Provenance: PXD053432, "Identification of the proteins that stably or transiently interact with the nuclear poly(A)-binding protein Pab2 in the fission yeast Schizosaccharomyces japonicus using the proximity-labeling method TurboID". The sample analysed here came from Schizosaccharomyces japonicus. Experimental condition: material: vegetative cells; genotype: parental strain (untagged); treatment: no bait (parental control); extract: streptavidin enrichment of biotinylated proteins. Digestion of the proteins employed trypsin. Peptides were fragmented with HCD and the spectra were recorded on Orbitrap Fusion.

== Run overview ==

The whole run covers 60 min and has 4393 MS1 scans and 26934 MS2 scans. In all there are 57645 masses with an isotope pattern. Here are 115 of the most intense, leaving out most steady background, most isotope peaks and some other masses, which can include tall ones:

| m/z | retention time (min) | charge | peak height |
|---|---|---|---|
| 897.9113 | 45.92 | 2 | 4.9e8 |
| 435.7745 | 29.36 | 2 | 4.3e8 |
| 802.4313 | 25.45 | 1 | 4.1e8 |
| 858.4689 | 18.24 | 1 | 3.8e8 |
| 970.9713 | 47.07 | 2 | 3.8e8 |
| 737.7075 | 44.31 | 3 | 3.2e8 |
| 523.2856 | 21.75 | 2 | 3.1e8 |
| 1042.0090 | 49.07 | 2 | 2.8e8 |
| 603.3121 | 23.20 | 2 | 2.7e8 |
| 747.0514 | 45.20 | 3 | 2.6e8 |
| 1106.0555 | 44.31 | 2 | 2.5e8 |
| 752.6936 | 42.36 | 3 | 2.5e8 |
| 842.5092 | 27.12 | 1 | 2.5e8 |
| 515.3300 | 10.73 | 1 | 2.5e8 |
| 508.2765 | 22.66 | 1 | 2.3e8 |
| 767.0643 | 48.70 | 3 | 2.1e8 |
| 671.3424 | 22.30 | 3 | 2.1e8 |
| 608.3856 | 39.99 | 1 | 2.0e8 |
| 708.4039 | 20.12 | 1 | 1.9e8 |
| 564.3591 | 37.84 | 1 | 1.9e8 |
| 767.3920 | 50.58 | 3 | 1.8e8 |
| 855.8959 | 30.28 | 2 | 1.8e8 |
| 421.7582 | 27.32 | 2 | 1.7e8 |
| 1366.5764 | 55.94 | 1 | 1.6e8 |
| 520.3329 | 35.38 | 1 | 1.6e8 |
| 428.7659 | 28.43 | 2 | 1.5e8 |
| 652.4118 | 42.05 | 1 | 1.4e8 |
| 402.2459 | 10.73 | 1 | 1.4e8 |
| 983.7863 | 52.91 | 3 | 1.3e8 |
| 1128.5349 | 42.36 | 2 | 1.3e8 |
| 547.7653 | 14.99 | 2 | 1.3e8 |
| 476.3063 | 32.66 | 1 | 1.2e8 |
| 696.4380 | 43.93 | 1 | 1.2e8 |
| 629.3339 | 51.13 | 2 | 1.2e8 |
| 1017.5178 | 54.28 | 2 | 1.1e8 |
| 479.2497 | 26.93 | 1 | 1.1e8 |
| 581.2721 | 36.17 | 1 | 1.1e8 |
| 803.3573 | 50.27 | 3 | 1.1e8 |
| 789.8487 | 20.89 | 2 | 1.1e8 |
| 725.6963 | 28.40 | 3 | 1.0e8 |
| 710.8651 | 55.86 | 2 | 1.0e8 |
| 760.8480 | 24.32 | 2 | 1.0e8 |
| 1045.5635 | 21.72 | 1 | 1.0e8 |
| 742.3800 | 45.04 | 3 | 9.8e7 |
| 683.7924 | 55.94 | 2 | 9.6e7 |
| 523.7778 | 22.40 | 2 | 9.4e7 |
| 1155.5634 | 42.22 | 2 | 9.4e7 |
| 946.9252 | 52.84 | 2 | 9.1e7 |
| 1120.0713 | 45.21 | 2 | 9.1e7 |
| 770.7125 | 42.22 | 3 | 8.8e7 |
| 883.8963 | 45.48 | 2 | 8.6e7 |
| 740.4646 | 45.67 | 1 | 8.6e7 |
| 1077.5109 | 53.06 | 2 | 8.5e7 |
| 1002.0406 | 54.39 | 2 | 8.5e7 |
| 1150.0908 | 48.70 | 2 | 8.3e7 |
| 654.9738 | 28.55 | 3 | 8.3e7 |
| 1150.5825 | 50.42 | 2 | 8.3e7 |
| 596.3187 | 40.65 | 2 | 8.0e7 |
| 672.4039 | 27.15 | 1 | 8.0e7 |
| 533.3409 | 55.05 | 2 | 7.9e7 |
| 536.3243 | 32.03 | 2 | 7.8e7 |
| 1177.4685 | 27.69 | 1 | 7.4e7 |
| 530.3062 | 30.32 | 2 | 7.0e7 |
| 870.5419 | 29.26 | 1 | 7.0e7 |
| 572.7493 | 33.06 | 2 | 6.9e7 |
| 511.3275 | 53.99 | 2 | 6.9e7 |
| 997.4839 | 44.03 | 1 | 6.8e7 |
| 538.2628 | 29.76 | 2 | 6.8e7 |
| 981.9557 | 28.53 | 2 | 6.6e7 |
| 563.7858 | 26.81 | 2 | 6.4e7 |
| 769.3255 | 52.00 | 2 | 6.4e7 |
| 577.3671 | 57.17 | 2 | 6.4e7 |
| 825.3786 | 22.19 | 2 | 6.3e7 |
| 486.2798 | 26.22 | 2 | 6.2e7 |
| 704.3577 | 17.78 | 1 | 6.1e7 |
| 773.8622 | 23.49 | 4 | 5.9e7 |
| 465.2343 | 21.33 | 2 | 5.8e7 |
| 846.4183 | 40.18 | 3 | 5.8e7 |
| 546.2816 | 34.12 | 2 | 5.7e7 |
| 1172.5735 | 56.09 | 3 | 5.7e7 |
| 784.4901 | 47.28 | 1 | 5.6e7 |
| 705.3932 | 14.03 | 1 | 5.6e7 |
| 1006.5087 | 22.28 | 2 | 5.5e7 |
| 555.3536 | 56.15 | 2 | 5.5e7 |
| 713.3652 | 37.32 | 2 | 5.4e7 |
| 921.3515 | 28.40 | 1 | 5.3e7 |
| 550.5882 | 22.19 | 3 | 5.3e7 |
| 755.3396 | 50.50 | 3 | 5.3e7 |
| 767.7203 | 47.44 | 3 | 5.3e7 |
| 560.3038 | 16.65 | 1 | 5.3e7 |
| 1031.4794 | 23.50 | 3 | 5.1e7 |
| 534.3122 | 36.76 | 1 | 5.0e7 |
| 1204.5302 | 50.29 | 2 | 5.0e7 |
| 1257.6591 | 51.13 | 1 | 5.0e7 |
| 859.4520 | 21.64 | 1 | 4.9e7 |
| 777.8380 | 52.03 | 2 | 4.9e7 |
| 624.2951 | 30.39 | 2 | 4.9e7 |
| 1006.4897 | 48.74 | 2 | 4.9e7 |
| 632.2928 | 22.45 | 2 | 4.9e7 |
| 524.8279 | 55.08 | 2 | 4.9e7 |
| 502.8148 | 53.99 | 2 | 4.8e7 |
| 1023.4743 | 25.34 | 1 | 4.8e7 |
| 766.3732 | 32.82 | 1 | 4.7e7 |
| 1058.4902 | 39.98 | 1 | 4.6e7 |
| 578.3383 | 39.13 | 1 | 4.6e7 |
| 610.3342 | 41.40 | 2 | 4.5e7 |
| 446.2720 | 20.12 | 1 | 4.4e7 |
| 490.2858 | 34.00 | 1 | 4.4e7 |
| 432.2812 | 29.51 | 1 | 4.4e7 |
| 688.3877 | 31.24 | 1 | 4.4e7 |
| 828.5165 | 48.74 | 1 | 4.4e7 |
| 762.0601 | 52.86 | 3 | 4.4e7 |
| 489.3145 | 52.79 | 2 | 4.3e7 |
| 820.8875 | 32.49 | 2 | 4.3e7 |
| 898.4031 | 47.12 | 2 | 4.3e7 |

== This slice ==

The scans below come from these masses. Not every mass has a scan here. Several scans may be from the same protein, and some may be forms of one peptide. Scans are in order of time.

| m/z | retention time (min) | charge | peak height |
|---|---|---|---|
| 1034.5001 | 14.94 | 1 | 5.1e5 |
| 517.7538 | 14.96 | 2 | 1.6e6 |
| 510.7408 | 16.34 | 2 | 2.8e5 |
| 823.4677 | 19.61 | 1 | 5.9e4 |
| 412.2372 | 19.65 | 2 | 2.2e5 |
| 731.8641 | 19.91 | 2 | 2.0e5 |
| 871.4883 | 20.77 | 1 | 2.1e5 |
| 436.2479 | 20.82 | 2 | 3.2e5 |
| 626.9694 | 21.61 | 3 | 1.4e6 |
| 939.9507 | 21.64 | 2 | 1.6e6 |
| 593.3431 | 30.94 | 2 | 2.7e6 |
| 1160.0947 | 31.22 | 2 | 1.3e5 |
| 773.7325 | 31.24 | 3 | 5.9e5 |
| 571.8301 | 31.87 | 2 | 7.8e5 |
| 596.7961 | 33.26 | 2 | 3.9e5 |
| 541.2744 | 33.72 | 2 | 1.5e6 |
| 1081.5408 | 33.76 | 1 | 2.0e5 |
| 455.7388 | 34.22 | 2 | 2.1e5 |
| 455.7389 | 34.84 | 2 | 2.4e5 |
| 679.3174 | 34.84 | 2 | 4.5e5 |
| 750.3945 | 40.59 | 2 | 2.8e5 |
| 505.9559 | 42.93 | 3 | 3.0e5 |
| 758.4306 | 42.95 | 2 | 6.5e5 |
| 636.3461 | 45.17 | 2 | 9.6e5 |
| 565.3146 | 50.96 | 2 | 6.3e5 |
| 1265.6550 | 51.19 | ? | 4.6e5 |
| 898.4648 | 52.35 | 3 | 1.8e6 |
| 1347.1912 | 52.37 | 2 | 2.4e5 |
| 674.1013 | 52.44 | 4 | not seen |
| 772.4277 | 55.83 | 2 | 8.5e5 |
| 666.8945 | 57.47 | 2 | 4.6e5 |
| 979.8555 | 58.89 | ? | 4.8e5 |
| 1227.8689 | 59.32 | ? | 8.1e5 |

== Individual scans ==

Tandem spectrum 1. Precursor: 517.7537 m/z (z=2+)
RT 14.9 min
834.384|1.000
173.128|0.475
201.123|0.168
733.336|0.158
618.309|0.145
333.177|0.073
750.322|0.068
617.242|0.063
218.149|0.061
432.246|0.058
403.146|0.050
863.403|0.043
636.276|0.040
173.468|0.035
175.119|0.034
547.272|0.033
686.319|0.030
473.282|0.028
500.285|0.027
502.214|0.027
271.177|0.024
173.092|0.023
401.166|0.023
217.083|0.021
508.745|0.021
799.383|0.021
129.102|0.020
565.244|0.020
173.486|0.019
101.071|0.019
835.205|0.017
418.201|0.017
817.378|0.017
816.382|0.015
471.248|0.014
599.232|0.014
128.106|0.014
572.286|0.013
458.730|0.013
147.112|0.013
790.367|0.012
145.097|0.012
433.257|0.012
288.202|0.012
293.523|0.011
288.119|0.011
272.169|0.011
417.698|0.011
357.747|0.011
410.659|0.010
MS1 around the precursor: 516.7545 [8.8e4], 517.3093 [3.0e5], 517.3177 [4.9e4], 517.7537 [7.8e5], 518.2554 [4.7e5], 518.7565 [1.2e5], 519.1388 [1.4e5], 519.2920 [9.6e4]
Assignments: 147.112 = y1+ +K, 218.149 = y2+ +A, 333.177 = y3+ +D, 432.246 = y4+ +V, 547.272 = y5+ +D, 618.309 = y6+ +A, 733.336 = y7+ +D, 834.384 = y8+ +T, 417.698 = y8++, 201.123 = b2+ +TV, 129.102 = y1-H2O+, 173.128 = a2+, 508.745 = parent-H2O++, 217.083 = internal TD, 288.119 = internal TDA, 401.166 = internal DADV, 403.146 = internal TDAD
Sequence: TVTDADVDAK (0.99)

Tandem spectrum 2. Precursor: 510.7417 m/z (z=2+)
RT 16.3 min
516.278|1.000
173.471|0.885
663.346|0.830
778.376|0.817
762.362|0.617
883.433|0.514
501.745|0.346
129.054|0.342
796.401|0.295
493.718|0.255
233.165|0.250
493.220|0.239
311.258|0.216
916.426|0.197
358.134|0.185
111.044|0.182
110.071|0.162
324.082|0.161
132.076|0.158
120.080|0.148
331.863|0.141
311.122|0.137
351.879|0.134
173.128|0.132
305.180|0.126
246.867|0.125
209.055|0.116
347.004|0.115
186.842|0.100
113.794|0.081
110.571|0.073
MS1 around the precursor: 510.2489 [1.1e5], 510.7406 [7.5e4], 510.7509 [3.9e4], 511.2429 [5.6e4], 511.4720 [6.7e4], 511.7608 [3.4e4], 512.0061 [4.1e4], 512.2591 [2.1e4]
Assignments: 305.180 = y3+ +ASK, 516.278 = y5+ +PN, 663.346 = y6+ +F, 778.376 = y7+ +D, 358.134 = b3+ +NQD, 501.745 = parent-H2O++, 120.080 = imm. F
Sequence: NQDFPNASK (0.75)

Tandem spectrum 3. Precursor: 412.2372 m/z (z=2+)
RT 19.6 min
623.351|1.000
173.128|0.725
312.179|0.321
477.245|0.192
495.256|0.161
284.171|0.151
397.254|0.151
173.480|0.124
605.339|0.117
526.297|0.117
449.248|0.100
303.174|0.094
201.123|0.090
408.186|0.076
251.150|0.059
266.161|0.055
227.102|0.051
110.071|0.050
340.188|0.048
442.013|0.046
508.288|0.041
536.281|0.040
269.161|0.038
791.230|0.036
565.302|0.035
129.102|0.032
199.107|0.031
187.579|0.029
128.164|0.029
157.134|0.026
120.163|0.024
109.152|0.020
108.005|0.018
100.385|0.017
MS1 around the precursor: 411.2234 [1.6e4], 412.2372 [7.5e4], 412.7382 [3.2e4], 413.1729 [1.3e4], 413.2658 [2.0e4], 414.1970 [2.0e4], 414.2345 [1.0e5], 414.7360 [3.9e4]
Assignments: 284.171 = y2+ +HK, 397.254 = y3+ +L, 526.297 = y4+ +E, 623.351 = y5+ +P, 312.179 = y5++, 201.123 = b2+ +SI, 129.102 = y1-H2O+, 266.161 = y2-H2O+, 508.288 = y4-H2O+, 605.339 = y5-H2O+, 303.174 = y5-H2O++, 173.128 = a2+, 199.107 = internal PE-CO, 227.102 = internal PE, 251.150 = internal LH, 340.188 = internal IPE, 477.245 = internal PELH, 110.071 = imm. H
Sequence: SIPELHK (0.95)

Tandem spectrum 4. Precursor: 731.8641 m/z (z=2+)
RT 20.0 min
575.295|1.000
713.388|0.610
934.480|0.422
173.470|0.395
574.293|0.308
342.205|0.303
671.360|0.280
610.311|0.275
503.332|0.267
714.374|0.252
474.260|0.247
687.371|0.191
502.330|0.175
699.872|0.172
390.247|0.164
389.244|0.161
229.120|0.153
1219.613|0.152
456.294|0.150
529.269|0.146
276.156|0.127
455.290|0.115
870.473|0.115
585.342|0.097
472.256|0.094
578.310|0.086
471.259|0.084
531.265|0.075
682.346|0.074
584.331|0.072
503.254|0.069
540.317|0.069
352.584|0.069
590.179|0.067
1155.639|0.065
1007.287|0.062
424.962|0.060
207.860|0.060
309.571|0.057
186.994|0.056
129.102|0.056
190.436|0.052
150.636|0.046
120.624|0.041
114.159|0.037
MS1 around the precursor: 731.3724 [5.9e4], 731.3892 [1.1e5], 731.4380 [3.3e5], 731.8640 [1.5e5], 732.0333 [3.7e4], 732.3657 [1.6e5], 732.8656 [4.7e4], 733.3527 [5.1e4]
Assignments: 934.480 = y8+, 1219.613 = y11+ +PST, 610.311 = y11++, 529.269 = b5+, 870.473 = y8-CH4SO+
Sequence: KDPSTPVSEVM[Oxidation]TR (0.30)

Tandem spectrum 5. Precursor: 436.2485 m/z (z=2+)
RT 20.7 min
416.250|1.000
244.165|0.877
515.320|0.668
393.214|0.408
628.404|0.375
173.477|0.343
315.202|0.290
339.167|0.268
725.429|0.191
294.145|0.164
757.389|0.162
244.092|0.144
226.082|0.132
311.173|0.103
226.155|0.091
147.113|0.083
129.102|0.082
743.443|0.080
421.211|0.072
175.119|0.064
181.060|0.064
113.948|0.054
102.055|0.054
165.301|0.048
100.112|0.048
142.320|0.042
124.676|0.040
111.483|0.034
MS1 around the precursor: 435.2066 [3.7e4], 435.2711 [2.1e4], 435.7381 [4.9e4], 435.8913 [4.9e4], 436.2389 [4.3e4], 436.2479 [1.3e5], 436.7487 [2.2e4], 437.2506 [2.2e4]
Assignments: 147.113 = y1+ +K, 244.165 = y2+ +P, 315.202 = y3+ +A, 416.250 = y4+ +T, 515.320 = y5+ +V, 628.404 = y6+ +L, 244.092 = b2+ +EN, 129.102 = y1-H2O+, 226.155 = y2-H2O+, 226.082 = b2-H2O+, 339.167 = b3-H2O+, 102.055 = a1+
Sequence: ENLVTAPK (0.99)

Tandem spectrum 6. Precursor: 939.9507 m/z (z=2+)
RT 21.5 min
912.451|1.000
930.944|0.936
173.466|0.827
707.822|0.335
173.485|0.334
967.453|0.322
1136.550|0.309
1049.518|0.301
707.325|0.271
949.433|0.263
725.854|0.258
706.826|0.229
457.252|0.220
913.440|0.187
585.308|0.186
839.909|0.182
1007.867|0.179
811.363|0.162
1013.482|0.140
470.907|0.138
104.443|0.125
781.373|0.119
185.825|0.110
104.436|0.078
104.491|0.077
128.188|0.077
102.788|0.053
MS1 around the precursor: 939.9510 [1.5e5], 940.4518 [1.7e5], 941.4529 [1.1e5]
Assignments: 457.252 = y4+, 585.308 = y6+ +GA, 912.451 = y9+ +PTE, 1049.518 = y10+ +H, 1136.550 = y11+ +S, 725.854 = y14++ +SNL, 839.909 = y16++ +VE, 967.453 = b9+, 781.373 = y15-H2O++, 949.433 = b9-H2O+, 930.944 = parent-H2O++
Sequence: EAVESNLSHPTEGAPQGR (0.90)

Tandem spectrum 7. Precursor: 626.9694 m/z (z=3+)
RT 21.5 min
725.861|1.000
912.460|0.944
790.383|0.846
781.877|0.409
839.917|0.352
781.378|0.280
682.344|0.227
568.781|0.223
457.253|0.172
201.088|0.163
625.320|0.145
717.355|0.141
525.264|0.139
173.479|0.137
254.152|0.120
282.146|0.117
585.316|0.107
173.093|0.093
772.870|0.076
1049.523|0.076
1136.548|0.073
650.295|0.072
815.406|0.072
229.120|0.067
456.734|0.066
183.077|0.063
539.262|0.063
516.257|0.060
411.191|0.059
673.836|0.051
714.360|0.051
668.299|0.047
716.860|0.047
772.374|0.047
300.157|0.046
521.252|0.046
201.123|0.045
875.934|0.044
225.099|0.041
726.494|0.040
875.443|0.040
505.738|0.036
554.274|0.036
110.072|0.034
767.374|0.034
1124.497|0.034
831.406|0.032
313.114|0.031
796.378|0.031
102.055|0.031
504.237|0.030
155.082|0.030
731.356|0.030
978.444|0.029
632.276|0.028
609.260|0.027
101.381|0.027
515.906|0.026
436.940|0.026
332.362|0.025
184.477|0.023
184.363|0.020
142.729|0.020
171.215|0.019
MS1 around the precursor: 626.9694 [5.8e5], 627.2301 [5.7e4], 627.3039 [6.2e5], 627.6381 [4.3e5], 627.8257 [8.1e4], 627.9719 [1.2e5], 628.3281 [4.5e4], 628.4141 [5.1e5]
Same neutral mass as scan 6, in a different charge state and at about the same time. The peaks in common include that scan's y4+, y6+, y9+, y10+, y11+, y14++ and y16++.
Assignments: 457.253 = y4+, 585.316 = y6+ +GA, 714.360 = y7+ +E, 815.406 = y8+ +T, 912.460 = y9+ +P, 456.734 = y9++, 1049.523 = y10+ +H, 525.264 = y10++, 1136.548 = y11+ +S, 568.781 = y11++, 625.320 = y12++ +L, 682.344 = y13++ +N, 725.861 = y14++ +S, 790.383 = y15++ +E, 839.917 = y16++ +V, 875.443 = y17++ +A, 201.088 = b2+ +EA, 300.157 = b3+ +V, 516.257 = y10-H2O++, 673.836 = y13-NH3++, 716.860 = y14-H2O++, 781.378 = y15-H2O++, 831.406 = y16-NH3++, 183.077 = b2-H2O+, 282.146 = b3-H2O+, 411.191 = b4-H2O+, 102.055 = a1+, 173.093 = a2+, 201.123 = internal LS, 225.099 = internal SH, 229.120 = internal VE, 110.072 = imm. H, 781.877 = y15-H2O++ 13C
Sequence: EAVESNLSHPTEGAPQGR (0.99)

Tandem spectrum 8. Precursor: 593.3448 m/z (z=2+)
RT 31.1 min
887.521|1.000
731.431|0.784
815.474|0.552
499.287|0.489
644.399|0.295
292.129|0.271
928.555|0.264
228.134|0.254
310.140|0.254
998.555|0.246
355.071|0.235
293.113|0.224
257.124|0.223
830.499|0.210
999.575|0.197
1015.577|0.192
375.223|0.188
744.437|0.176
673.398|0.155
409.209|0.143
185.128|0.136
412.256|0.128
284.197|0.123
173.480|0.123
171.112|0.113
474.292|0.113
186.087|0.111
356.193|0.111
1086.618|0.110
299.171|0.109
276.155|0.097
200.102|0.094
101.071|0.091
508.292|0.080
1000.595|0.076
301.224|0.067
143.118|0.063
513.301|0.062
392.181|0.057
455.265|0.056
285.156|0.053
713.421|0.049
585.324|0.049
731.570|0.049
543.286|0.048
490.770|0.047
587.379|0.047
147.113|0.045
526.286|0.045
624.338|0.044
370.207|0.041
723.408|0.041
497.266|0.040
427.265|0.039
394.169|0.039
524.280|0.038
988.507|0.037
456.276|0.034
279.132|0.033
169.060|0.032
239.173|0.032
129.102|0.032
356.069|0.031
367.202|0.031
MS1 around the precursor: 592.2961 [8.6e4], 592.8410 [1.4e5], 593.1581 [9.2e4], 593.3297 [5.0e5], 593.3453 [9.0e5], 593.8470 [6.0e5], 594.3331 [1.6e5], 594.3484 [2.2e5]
Assignments: 147.113 = y1+ +K, 276.155 = y2+ +E, 375.223 = y3+ +V, 474.292 = y4+ +V, 587.379 = y5+ +L, 644.399 = y6+ +G, 731.431 = y7+ +S, 830.499 = y8+ +V, 887.521 = y9+ +G, 1015.577 = y10+ +Q, 508.292 = y10++, 1086.618 = y11+ +A, 171.112 = b2+ +VA, 299.171 = b3+ +Q, 356.193 = b4+ +G, 455.265 = b5+ +V, 129.102 = y1-H2O+, 456.276 = y4-H2O+, 713.421 = y7-H2O+, 998.555 = y10-NH3+, 499.287 = y10-H2O++, 524.280 = b6-H2O+, 143.118 = a2+, 427.265 = a5+, 200.102 = internal AQ, 285.156 = internal QGV, 101.071 = imm. Q
Sequence: VAQGVSGLVVEK (0.99)
Likely also present: NAAIAASQAIVR (2+, m/z 592.84): 186.087 = b2+, 257.124 = b3+, 370.207 = b4+, 673.398 = y6+, 744.437 = y7+, 815.474 = y8+, 928.555 = y9+

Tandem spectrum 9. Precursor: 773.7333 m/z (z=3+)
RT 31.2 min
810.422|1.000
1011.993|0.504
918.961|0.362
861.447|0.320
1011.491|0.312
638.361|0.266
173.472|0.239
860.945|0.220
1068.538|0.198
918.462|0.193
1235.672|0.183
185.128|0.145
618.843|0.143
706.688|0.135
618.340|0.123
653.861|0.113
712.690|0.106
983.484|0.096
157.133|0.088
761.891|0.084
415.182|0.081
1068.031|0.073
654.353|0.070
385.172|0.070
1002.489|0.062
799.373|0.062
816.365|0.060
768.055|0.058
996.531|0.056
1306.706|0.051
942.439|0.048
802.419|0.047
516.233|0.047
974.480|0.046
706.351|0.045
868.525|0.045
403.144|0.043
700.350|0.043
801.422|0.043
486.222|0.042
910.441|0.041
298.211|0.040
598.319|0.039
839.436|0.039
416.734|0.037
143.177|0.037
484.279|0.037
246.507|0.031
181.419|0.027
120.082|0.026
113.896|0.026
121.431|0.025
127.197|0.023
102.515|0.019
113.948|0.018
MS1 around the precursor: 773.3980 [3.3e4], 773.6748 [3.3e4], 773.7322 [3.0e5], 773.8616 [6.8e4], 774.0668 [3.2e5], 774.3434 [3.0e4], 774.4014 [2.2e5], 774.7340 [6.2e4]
Assignments: 638.361 = y6+, 1235.672 = y12+, 618.340 = y12++, 1306.706 = y13+ +A, 653.861 = y13++, 761.891 = y15++ +SE, 810.422 = y16++ +P, 860.945 = y17++ +T, 918.462 = y18++ +D, 1011.491 = y20++ +GE, 1068.031 = y21++ +L, 185.128 = b2+ +AL, 298.211 = b3+ +L, 484.279 = b5+ +GE, 700.350 = b7+ +DT, 801.422 = y16-H2O++, 1002.489 = y20-H2O++, 157.133 = a2+, 768.055 = parent-NH3+++, 385.172 = internal PSEA, 403.144 = internal GEDT, 415.182 = internal LGED, 598.319 = internal PAAETK, 618.843 = y12++ 13C, 861.447 = y17++ 13C, 918.961 = y18++ 13C, 1011.993 = y20++ 13C
Sequence: ALLGEDTPSEAPAAETKPTPAPR (0.90)

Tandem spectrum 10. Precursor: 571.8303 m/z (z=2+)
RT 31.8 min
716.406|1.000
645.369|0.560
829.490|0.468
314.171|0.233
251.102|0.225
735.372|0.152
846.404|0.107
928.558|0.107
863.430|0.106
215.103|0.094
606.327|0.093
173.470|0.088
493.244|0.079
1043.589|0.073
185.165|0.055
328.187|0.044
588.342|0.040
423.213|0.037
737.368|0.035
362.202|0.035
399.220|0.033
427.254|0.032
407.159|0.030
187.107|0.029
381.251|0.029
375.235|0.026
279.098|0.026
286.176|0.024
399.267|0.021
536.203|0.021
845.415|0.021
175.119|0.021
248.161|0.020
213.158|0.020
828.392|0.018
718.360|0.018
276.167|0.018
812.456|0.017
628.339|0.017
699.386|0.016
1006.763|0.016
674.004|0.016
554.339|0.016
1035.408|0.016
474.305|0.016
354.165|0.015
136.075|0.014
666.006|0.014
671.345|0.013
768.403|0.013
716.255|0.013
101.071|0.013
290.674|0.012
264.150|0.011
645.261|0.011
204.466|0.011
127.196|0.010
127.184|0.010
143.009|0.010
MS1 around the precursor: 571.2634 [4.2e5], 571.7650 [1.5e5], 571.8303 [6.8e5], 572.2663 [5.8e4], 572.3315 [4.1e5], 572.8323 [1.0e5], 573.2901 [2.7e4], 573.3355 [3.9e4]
Assignments: 175.119 = y1+ +R, 276.167 = y2+ +T, 375.235 = y3+ +V, 474.305 = y4+ +V, 588.342 = y5+ +N, 645.369 = y6+ +G, 716.406 = y7+ +A, 829.490 = y8+ +I, 928.558 = y9+ +V, 1043.589 = y10+ +D, 215.103 = b2+ +VD, 314.171 = b3+ +V, 427.254 = b4+ +I, 628.339 = y6-NH3+, 812.456 = y8-NH3+, 187.107 = a2+, 286.176 = a3+, 185.165 = internal VI-CO, 213.158 = internal VI, 328.187 = internal DVI
Sequence: VDVIAGNVVTR (0.99)
Likely also present: DYQELMNTK (2+, m/z 571.26): 248.161 = y2+, 279.098 = b2+, 362.202 = y3+, 407.159 = b3+, 493.244 = y4+, 606.327 = y5+, 735.372 = y6+, 863.430 = y7+

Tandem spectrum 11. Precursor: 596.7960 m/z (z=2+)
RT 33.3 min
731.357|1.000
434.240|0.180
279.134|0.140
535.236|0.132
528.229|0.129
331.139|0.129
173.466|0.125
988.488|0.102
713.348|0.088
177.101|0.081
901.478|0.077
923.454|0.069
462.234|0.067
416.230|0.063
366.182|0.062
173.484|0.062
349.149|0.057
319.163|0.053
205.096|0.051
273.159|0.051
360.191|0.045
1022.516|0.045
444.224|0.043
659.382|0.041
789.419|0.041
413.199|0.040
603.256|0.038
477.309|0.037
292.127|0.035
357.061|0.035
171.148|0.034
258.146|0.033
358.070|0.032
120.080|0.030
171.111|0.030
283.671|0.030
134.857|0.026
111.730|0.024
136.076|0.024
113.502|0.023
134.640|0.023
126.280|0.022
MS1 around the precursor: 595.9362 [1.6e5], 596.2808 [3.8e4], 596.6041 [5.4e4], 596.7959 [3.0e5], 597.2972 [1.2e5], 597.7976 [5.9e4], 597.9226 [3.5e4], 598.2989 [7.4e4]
Assignments: 319.163 = y3+ +N[Deamidated]GK, 535.236 = y5+ +TD, 731.357 = y7+ +PV, 366.182 = y7++, 988.488 = y10+ +SGI, 205.096 = b2+ +GF, 292.127 = b3+ +S, 349.149 = b4+ +G, 462.234 = b5+ +I, 713.348 = y7-H2O+, 331.139 = b4-H2O+, 444.224 = b5-H2O+, 177.101 = a2+, 434.240 = a5+, 171.111 = internal GI, 258.146 = internal SGI, 528.229 = internal PVTDN[Deamidated], 120.080 = imm. F
Sequence: GFSGIPVTDN[Deamidated]GK (0.90)

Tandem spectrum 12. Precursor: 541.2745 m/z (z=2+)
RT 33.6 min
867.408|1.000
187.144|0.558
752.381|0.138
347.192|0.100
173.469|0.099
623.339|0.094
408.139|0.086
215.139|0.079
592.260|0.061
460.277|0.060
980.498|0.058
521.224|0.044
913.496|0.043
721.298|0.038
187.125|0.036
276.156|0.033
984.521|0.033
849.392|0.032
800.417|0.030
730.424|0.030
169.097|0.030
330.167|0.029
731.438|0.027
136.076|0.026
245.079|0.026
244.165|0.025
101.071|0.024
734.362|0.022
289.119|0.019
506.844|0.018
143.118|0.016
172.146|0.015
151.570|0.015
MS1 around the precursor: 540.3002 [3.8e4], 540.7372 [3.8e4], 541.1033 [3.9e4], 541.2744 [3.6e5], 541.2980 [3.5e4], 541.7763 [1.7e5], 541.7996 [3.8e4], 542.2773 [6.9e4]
Assignments: 276.156 = y2+ +EK, 347.192 = y3+ +A, 460.277 = y4+ +L, 623.339 = y5+ +Y, 752.381 = y6+ +E, 867.408 = y7+ +D, 980.498 = y8+ +L, 215.139 = b2+ +TL, 330.167 = b3+ +D, 849.392 = y7-H2O+, 187.144 = a2+, 245.079 = internal DE, 408.139 = internal DEY, 521.224 = internal LDEY, 136.076 = imm. Y
Sequence: TLDEYLAEK (0.99)

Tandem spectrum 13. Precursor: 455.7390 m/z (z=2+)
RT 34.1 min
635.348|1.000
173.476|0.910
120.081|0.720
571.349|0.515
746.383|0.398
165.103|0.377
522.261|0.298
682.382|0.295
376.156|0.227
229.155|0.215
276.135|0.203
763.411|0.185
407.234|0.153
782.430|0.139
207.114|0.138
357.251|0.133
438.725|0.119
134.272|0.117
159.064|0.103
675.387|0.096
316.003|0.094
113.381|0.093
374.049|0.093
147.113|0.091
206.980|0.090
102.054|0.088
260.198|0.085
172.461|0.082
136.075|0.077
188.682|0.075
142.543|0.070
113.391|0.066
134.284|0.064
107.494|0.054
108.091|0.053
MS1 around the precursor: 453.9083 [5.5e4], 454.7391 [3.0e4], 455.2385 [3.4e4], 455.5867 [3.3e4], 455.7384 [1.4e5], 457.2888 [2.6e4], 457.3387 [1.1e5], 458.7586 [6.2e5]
Assignments: 147.113 = y1+ +K, 260.198 = y2+ +I, 407.234 = y3+ +M[Oxidation], 522.261 = y4+ +D, 635.348 = y5+ +I, 763.411 = y6+ +Q, 276.135 = b2+ +FQ, 571.349 = y5-CH4SO+, 746.383 = y6-NH3+, 376.156 = internal IDM[Oxidation], 120.081 = imm. F
Sequence: FQIDM[Oxidation]IK (0.99)

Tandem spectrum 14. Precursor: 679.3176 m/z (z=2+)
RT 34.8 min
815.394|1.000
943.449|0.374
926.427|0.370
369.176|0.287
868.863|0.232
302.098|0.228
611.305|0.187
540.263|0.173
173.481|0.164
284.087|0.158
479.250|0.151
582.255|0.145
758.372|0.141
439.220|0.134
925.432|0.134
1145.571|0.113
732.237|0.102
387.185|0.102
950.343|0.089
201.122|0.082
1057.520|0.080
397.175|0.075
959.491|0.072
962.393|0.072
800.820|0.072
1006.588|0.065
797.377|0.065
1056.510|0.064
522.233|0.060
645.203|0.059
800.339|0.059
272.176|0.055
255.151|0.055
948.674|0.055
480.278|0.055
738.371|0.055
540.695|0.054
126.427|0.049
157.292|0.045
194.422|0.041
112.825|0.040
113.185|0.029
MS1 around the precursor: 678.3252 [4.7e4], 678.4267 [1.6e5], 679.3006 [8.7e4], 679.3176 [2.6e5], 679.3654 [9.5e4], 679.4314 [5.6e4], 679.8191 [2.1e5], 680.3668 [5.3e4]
Assignments: 439.220 = y3+ +YEK, 540.263 = y4+ +T, 611.305 = y5+ +A, 758.372 = y6+ +F, 815.394 = y7+ +G, 943.449 = y8+ +Q, 302.098 = b3+ +EGD, 797.377 = y7-H2O+, 925.432 = y8-H2O+, 926.427 = y8-NH3+, 284.087 = b3-H2O+, 397.175 = b4-H2O+, 582.255 = b6-H2O+
Sequence: EGDIQGFATYEK (0.99)

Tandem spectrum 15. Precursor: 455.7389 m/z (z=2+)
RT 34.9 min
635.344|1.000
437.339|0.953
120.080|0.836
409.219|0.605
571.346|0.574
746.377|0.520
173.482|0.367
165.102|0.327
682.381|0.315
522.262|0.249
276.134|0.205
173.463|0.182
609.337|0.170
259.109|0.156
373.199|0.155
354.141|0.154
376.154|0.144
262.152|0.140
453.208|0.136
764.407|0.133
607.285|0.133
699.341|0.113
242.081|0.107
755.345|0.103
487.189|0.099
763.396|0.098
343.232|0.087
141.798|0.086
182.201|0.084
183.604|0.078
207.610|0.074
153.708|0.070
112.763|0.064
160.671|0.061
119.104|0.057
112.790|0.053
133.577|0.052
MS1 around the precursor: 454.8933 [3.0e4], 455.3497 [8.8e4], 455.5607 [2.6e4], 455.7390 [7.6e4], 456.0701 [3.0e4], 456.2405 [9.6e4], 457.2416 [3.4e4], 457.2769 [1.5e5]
The same precursor as scan 13. Recurring here: that scan's b2+, y4+, y5+ and y6+.
Assignments: 522.262 = y4+, 635.344 = y5+ +I, 763.396 = y6+ +Q, 276.134 = b2+ +FQ, 343.232 = y3-CH4SO+, 571.346 = y5-CH4SO+, 746.377 = y6-NH3+, 373.199 = y6-H2O++, 259.109 = b2-NH3+, 376.154 = internal IDM[Oxidation], 120.080 = imm. F
Sequence: FQIDM[Oxidation]IK (0.95)

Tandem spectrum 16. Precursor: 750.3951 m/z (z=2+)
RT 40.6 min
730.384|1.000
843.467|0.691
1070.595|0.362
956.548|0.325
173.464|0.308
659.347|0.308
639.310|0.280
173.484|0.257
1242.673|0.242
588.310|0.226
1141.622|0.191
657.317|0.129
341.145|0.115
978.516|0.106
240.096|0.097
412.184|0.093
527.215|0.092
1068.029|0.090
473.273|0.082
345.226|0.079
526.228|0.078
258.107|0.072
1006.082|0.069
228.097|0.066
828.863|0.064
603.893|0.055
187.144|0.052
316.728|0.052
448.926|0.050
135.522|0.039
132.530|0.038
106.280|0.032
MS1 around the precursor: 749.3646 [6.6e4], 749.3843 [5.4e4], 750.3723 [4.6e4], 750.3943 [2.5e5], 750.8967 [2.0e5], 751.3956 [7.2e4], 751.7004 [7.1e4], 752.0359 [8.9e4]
Assignments: 345.226 = y3+ +GLR, 588.310 = y6+ +GAD, 659.347 = y7+ +A, 730.384 = y8+ +A, 843.467 = y9+ +I, 956.548 = y10+ +L, 1070.595 = y11+ +N, 1141.622 = y12+ +A, 1242.673 = y13+ +T, 258.107 = b2+ +EQ, 657.317 = b6+, 240.096 = b2-H2O+, 341.145 = b3-H2O+, 412.184 = b4-H2O+, 526.228 = b5-H2O+, 527.215 = b5-NH3+, 639.310 = b6-H2O+
Sequence: EQTANLIAAGADGLR (0.99)

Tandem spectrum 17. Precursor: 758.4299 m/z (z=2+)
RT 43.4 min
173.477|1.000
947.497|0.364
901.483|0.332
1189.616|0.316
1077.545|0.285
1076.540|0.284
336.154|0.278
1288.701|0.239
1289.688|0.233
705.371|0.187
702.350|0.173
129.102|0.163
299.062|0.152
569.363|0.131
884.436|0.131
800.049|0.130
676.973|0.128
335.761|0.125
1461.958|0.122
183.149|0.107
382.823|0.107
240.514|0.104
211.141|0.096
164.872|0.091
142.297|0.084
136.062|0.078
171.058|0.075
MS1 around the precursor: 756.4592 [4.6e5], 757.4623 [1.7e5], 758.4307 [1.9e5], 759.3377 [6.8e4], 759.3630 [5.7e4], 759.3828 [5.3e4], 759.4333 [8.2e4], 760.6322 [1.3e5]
Assignments: 705.371 = y6+, 947.497 = y8+ +IE, 1076.540 = y9+ +E, 1189.616 = y10+ +L, 1288.701 = y11+ +V, 569.363 = b5+, 211.141 = b2-NH3+, 1077.545 = y9+ 13C
Sequence: KVVLEIEQTFGPR (0.90)

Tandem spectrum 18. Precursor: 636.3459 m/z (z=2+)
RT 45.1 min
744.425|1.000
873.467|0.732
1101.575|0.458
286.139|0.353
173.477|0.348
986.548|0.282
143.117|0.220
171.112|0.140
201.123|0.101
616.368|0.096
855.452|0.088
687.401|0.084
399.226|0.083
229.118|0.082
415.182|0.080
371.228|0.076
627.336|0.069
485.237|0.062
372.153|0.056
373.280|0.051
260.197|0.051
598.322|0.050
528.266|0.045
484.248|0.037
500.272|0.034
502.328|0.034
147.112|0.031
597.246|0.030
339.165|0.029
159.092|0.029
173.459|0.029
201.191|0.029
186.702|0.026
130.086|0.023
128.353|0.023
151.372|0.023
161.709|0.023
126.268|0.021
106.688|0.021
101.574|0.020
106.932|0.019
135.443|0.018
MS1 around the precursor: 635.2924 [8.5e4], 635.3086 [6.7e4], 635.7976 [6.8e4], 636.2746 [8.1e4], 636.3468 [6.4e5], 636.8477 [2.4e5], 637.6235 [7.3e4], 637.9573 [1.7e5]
Assignments: 147.112 = y1+ +K, 260.197 = y2+ +L, 373.280 = y3+ +I, 502.328 = y4+ +E, 616.368 = y5+ +N, 687.401 = y6+ +A, 744.425 = y7+ +G, 873.467 = y8+ +E, 986.548 = y9+ +L, 1101.575 = y10+ +D, 171.112 = b2+ +GI, 286.139 = b3+ +D, 399.226 = b4+ +L, 528.266 = b5+ +E, 130.086 = y1-NH3+, 855.452 = y8-H2O+, 143.117 = a2+, 371.228 = a4+, 500.272 = a5+, 627.336 = parent-H2O++, 201.123 = internal ID-CO, 229.118 = internal ID, 372.153 = internal EGAN, 415.182 = internal DLEG
Sequence: GIDLEGANEILK (0.99)

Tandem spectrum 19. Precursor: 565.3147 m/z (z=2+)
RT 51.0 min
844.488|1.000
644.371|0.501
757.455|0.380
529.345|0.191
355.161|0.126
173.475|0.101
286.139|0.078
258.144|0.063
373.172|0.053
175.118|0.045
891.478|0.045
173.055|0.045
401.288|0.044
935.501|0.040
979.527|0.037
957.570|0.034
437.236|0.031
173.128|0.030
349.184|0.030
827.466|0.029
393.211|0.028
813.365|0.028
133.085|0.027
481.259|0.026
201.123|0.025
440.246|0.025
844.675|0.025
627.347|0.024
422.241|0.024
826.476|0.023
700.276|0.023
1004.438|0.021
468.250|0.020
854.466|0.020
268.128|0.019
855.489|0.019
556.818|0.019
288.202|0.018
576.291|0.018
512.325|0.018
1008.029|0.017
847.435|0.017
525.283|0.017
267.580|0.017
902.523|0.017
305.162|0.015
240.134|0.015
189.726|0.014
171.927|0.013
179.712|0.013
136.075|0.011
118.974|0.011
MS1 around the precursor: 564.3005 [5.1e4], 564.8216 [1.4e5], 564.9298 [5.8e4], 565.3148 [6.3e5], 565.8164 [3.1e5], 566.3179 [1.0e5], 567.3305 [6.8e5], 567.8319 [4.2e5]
Assignments: 175.118 = y1+ +R, 288.202 = y2+ +I, 401.288 = y3+ +L, 529.345 = y4+ +Q, 644.371 = y5+ +D, 757.455 = y6+ +I, 844.488 = y7+ +S, 957.570 = y8+ +L, 173.055 = b2+ +DG, 286.139 = b3+ +L, 373.172 = b4+ +S, 627.347 = y5-NH3+, 826.476 = y7-H2O+, 827.466 = y7-NH3+, 268.128 = b3-H2O+, 355.161 = b4-H2O+, 258.144 = a3+, 173.128 = internal LS-CO, 201.123 = internal LS
Sequence: DGLSIDQLIR (0.99)

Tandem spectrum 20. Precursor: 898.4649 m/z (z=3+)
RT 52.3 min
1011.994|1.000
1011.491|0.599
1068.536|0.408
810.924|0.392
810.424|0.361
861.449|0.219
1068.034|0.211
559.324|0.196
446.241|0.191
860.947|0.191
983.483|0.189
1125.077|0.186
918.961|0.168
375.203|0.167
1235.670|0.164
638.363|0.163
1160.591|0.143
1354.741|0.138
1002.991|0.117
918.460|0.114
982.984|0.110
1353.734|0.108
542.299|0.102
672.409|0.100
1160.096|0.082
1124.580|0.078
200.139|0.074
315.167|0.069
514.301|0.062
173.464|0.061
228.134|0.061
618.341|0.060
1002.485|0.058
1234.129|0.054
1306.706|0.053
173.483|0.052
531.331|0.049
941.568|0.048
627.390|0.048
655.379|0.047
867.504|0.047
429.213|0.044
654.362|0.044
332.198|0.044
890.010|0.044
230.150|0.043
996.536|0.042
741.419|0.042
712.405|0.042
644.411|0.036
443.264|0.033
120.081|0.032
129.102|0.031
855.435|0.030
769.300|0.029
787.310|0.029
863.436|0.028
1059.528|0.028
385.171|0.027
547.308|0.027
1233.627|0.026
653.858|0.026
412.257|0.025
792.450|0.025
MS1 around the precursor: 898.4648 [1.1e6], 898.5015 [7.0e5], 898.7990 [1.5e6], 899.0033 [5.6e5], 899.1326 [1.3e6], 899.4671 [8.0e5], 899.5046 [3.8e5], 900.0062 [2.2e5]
Against scan 9, the neutral mass is about 374.19 Da heavier. The peaks in common include that scan's y12++, y13+, y13++, y16++, y17++, y18++, y20++ and y21++. Moved by the same mass: scan 9's b2+ to 559.324 (b5+ here), b3+ to 672.409 (b6+ here).
Assignments: 638.363 = y6+, 867.504 = y8+ +TK, 1235.670 = y12+, 618.341 = y12++, 1306.706 = y13+ +A, 653.858 = y13++, 810.424 = y16++ +PSE, 860.947 = y17++ +T, 918.460 = y18++ +D, 982.984 = y19++ +E, 1011.491 = y20++ +G, 1068.034 = y21++ +L, 1124.580 = y22++ +L, 1160.096 = y23++ +A, 1233.627 = y24++ +F, 228.134 = b2+ +NL, 375.203 = b3+ +F, 446.241 = b4+ +A, 559.324 = b5+ +L, 672.409 = b6+ +L, 1002.485 = y20-H2O++, 1059.528 = y21-NH3++, 429.213 = b4-NH3+, 542.299 = b5-NH3+, 655.379 = b6-NH3+, 712.405 = b7-NH3+, 1068.536 = b21-NH3++, 200.139 = a2+, 531.331 = a5+, 644.411 = a6+, 230.150 = internal TK, 332.198 = internal LFA, 385.171 = internal PSEA, 120.081 = imm. F, 810.924 = y16++ 13C, 861.449 = y17++ 13C, 918.961 = y18++ 13C, 983.483 = y19++ 13C, 1002.991 = y20-H2O++ 13C, 1011.994 = y20++ 13C, 1125.077 = y22++ 13C, 1160.591 = y23++ 13C, 1234.129 = y24++ 13C
Sequence: NLFALLGEDTPSEAPAAETKPTPAPR (0.99)
Likely also present: AAATKPEWPLAIALDTK (2+, m/z 898.50): 315.167 = b4+, 443.264 = b5+, 547.308 = y5+, 855.435 = b8+, 941.568 = y9+, 1353.734 = y12+

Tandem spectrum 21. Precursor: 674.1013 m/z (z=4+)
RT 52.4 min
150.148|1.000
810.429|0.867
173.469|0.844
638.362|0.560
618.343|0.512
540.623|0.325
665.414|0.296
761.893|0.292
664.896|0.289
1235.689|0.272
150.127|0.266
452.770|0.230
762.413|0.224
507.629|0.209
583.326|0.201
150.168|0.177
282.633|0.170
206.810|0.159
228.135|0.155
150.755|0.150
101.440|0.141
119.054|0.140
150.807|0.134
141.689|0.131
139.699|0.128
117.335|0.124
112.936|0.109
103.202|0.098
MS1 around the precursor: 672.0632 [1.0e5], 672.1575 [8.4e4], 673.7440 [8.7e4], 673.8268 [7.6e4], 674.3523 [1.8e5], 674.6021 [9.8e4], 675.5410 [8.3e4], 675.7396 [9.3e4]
Same neutral mass as scan 20, in a different charge state and at about the same time. The peaks in common include that scan's b2+, y6+, y12+, y12++ and y16++.
Assignments: 638.362 = y6+, 1235.689 = y12+, 618.343 = y12++, 761.893 = y15++ +SEA, 810.429 = y16++ +P, 540.623 = y16+++, 228.135 = b2+ +NL
Sequence: NLFALLGEDTPSEAPAAETKPTPAPR (0.60)

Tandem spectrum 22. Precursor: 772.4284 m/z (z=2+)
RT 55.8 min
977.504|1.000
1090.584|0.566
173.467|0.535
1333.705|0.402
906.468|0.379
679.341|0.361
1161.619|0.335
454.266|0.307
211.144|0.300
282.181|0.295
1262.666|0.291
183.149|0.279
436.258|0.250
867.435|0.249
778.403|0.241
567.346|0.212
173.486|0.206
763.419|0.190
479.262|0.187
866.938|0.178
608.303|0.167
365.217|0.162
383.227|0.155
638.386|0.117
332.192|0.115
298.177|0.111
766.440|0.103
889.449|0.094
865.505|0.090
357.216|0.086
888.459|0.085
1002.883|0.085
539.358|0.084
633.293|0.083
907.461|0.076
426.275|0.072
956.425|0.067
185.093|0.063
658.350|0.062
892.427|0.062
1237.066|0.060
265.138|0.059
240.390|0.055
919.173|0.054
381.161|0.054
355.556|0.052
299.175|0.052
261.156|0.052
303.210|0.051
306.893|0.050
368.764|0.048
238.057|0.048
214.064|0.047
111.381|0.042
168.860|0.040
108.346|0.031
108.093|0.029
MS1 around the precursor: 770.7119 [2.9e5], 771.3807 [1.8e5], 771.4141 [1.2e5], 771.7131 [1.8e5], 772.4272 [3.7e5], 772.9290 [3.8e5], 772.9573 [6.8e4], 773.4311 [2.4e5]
Assignments: 261.156 = y2+ +NK, 332.192 = y3+ +A, 479.262 = y4+ +F, 608.303 = y5+ +E, 679.341 = y6+ +A, 778.403 = y7+ +V, 906.468 = y8+ +Q, 977.504 = y9+ +A, 1090.584 = y10+ +I, 1161.619 = y11+ +A, 1262.666 = y12+ +T, 1333.705 = y13+ +A, 211.144 = b2+ +PL, 282.181 = b3+ +A, 383.227 = b4+ +T, 454.266 = b5+ +A, 567.346 = b6+ +I, 638.386 = b7+ +A, 766.440 = b8+ +Q, 865.505 = b9+ +V, 888.459 = y8-H2O+, 889.449 = y8-NH3+, 658.350 = y13-H2O++, 365.217 = b4-H2O+, 436.258 = b5-H2O+, 183.149 = a2+, 763.419 = parent-H2O++
Sequence: PLATAIAQVAEFANK (0.99)

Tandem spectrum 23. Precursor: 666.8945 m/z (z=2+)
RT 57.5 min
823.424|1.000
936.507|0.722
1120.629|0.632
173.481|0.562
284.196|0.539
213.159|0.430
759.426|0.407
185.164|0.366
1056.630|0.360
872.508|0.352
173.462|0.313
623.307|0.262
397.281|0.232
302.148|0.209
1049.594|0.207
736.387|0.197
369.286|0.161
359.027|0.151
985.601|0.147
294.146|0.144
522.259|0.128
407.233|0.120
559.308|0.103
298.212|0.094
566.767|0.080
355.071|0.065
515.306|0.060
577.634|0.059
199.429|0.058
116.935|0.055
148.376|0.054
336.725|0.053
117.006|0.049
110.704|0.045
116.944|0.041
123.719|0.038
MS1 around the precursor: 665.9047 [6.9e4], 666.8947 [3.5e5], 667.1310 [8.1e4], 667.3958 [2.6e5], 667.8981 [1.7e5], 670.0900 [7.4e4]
Assignments: 294.146 = y2+ +M[Oxidation]K, 407.233 = y3+ +L, 522.259 = y4+ +D, 623.307 = y5+ +T, 736.387 = y6+ +L, 823.424 = y7+ +S, 936.507 = y8+ +L, 1049.594 = y9+ +L, 1120.629 = y10+ +A, 213.159 = b2+ +LV, 284.196 = b3+ +A, 397.281 = b4+ +L, 559.308 = y5-CH4SO+, 759.426 = y7-CH4SO+, 872.508 = y8-CH4SO+, 1056.630 = y10-CH4SO+, 185.164 = a2+, 369.286 = a4+, 298.212 = internal ALL
Sequence: LVALLSLTDLM[Oxidation]K (0.99)

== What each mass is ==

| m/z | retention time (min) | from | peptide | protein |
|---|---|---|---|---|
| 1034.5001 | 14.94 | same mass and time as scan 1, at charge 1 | TVTDADVDAK | oga1 |
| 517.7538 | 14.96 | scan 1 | TVTDADVDAK | oga1 |
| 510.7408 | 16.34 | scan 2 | NQDFPNASK (uncertain) | gua1, if the peptide is right |
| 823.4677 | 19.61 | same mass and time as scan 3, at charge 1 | SIPELHK | gua1 |
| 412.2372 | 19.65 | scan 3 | SIPELHK | gua1 |
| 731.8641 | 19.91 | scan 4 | KDPSTPVSEVM[Oxidation]TR (only a guess) | gua1, if the peptide is right |
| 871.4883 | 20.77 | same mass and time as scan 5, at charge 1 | ENLVTAPK | gua1 |
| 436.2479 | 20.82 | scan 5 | ENLVTAPK | gua1 |
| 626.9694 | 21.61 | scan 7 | EAVESNLSHPTEGAPQGR | oga1 |
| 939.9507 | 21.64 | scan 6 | EAVESNLSHPTEGAPQGR | oga1 |
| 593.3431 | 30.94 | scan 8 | VAQGVSGLVVEK | gua1 |
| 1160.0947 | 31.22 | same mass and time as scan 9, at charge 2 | ALLGEDTPSEAPAAETKPTPAPR | oga1 |
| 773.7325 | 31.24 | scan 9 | ALLGEDTPSEAPAAETKPTPAPR | oga1 |
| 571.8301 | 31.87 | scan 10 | VDVIAGNVVTR | gua1 |
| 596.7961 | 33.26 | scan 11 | GFSGIPVTDN[Deamidated]GK | gua1 |
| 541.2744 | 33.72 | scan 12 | TLDEYLAEK | oga1 |
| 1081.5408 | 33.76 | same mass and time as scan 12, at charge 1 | TLDEYLAEK | oga1 |
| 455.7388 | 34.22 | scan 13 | FQIDM[Oxidation]IK | gua1 |
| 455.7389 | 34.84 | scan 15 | FQIDM[Oxidation]IK | gua1 |
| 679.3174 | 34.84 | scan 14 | EGDIQGFATYEK | gua1 |
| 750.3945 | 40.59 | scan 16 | EQTANLIAAGADGLR | gua1 |
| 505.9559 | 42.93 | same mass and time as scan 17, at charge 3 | KVVLEIEQTFGPR | oga1 |
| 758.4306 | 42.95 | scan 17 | KVVLEIEQTFGPR | oga1 |
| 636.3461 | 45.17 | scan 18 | GIDLEGANEILK | gua1 |
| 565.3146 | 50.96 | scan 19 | DGLSIDQLIR | gua1 |
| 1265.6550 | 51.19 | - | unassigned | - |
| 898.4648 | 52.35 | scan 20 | NLFALLGEDTPSEAPAAETKPTPAPR | oga1 |
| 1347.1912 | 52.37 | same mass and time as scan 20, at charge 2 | NLFALLGEDTPSEAPAAETKPTPAPR | oga1 |
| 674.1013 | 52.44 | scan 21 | NLFALLGEDTPSEAPAAETKPTPAPR (uncertain) | oga1, if the peptide is right |
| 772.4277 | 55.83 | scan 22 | PLATAIAQVAEFANK | gua1 |
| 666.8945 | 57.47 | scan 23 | LVALLSLTDLM[Oxidation]K | gua1 |
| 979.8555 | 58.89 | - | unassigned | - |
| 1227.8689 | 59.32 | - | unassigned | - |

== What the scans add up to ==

- Scans 1, 6, 7, 9, 12, 17 and 20: 6 peptides of Serpine1 like protein (oga1, B6K6P6). These scans cover residues 7-32, 84-101, 161-169, 179-188 and 224-236 of its 277 residues. Scan 21 may belong here too.
- Scans 3, 5, 8, 10, 11, 13, 14, 15, 16, 18, 19, 22 and 23: 12 peptides of Inosine-5'-monophosphate dehydrogenase (gua1, B6K0A5). These scans cover residues 21-30, 145-156, 187-206, 222-233, 287-293, 302-327, 347-361, 448-459, 484-490 and 509-520 of its 523 residues. Scans 2 and 4 may belong here too.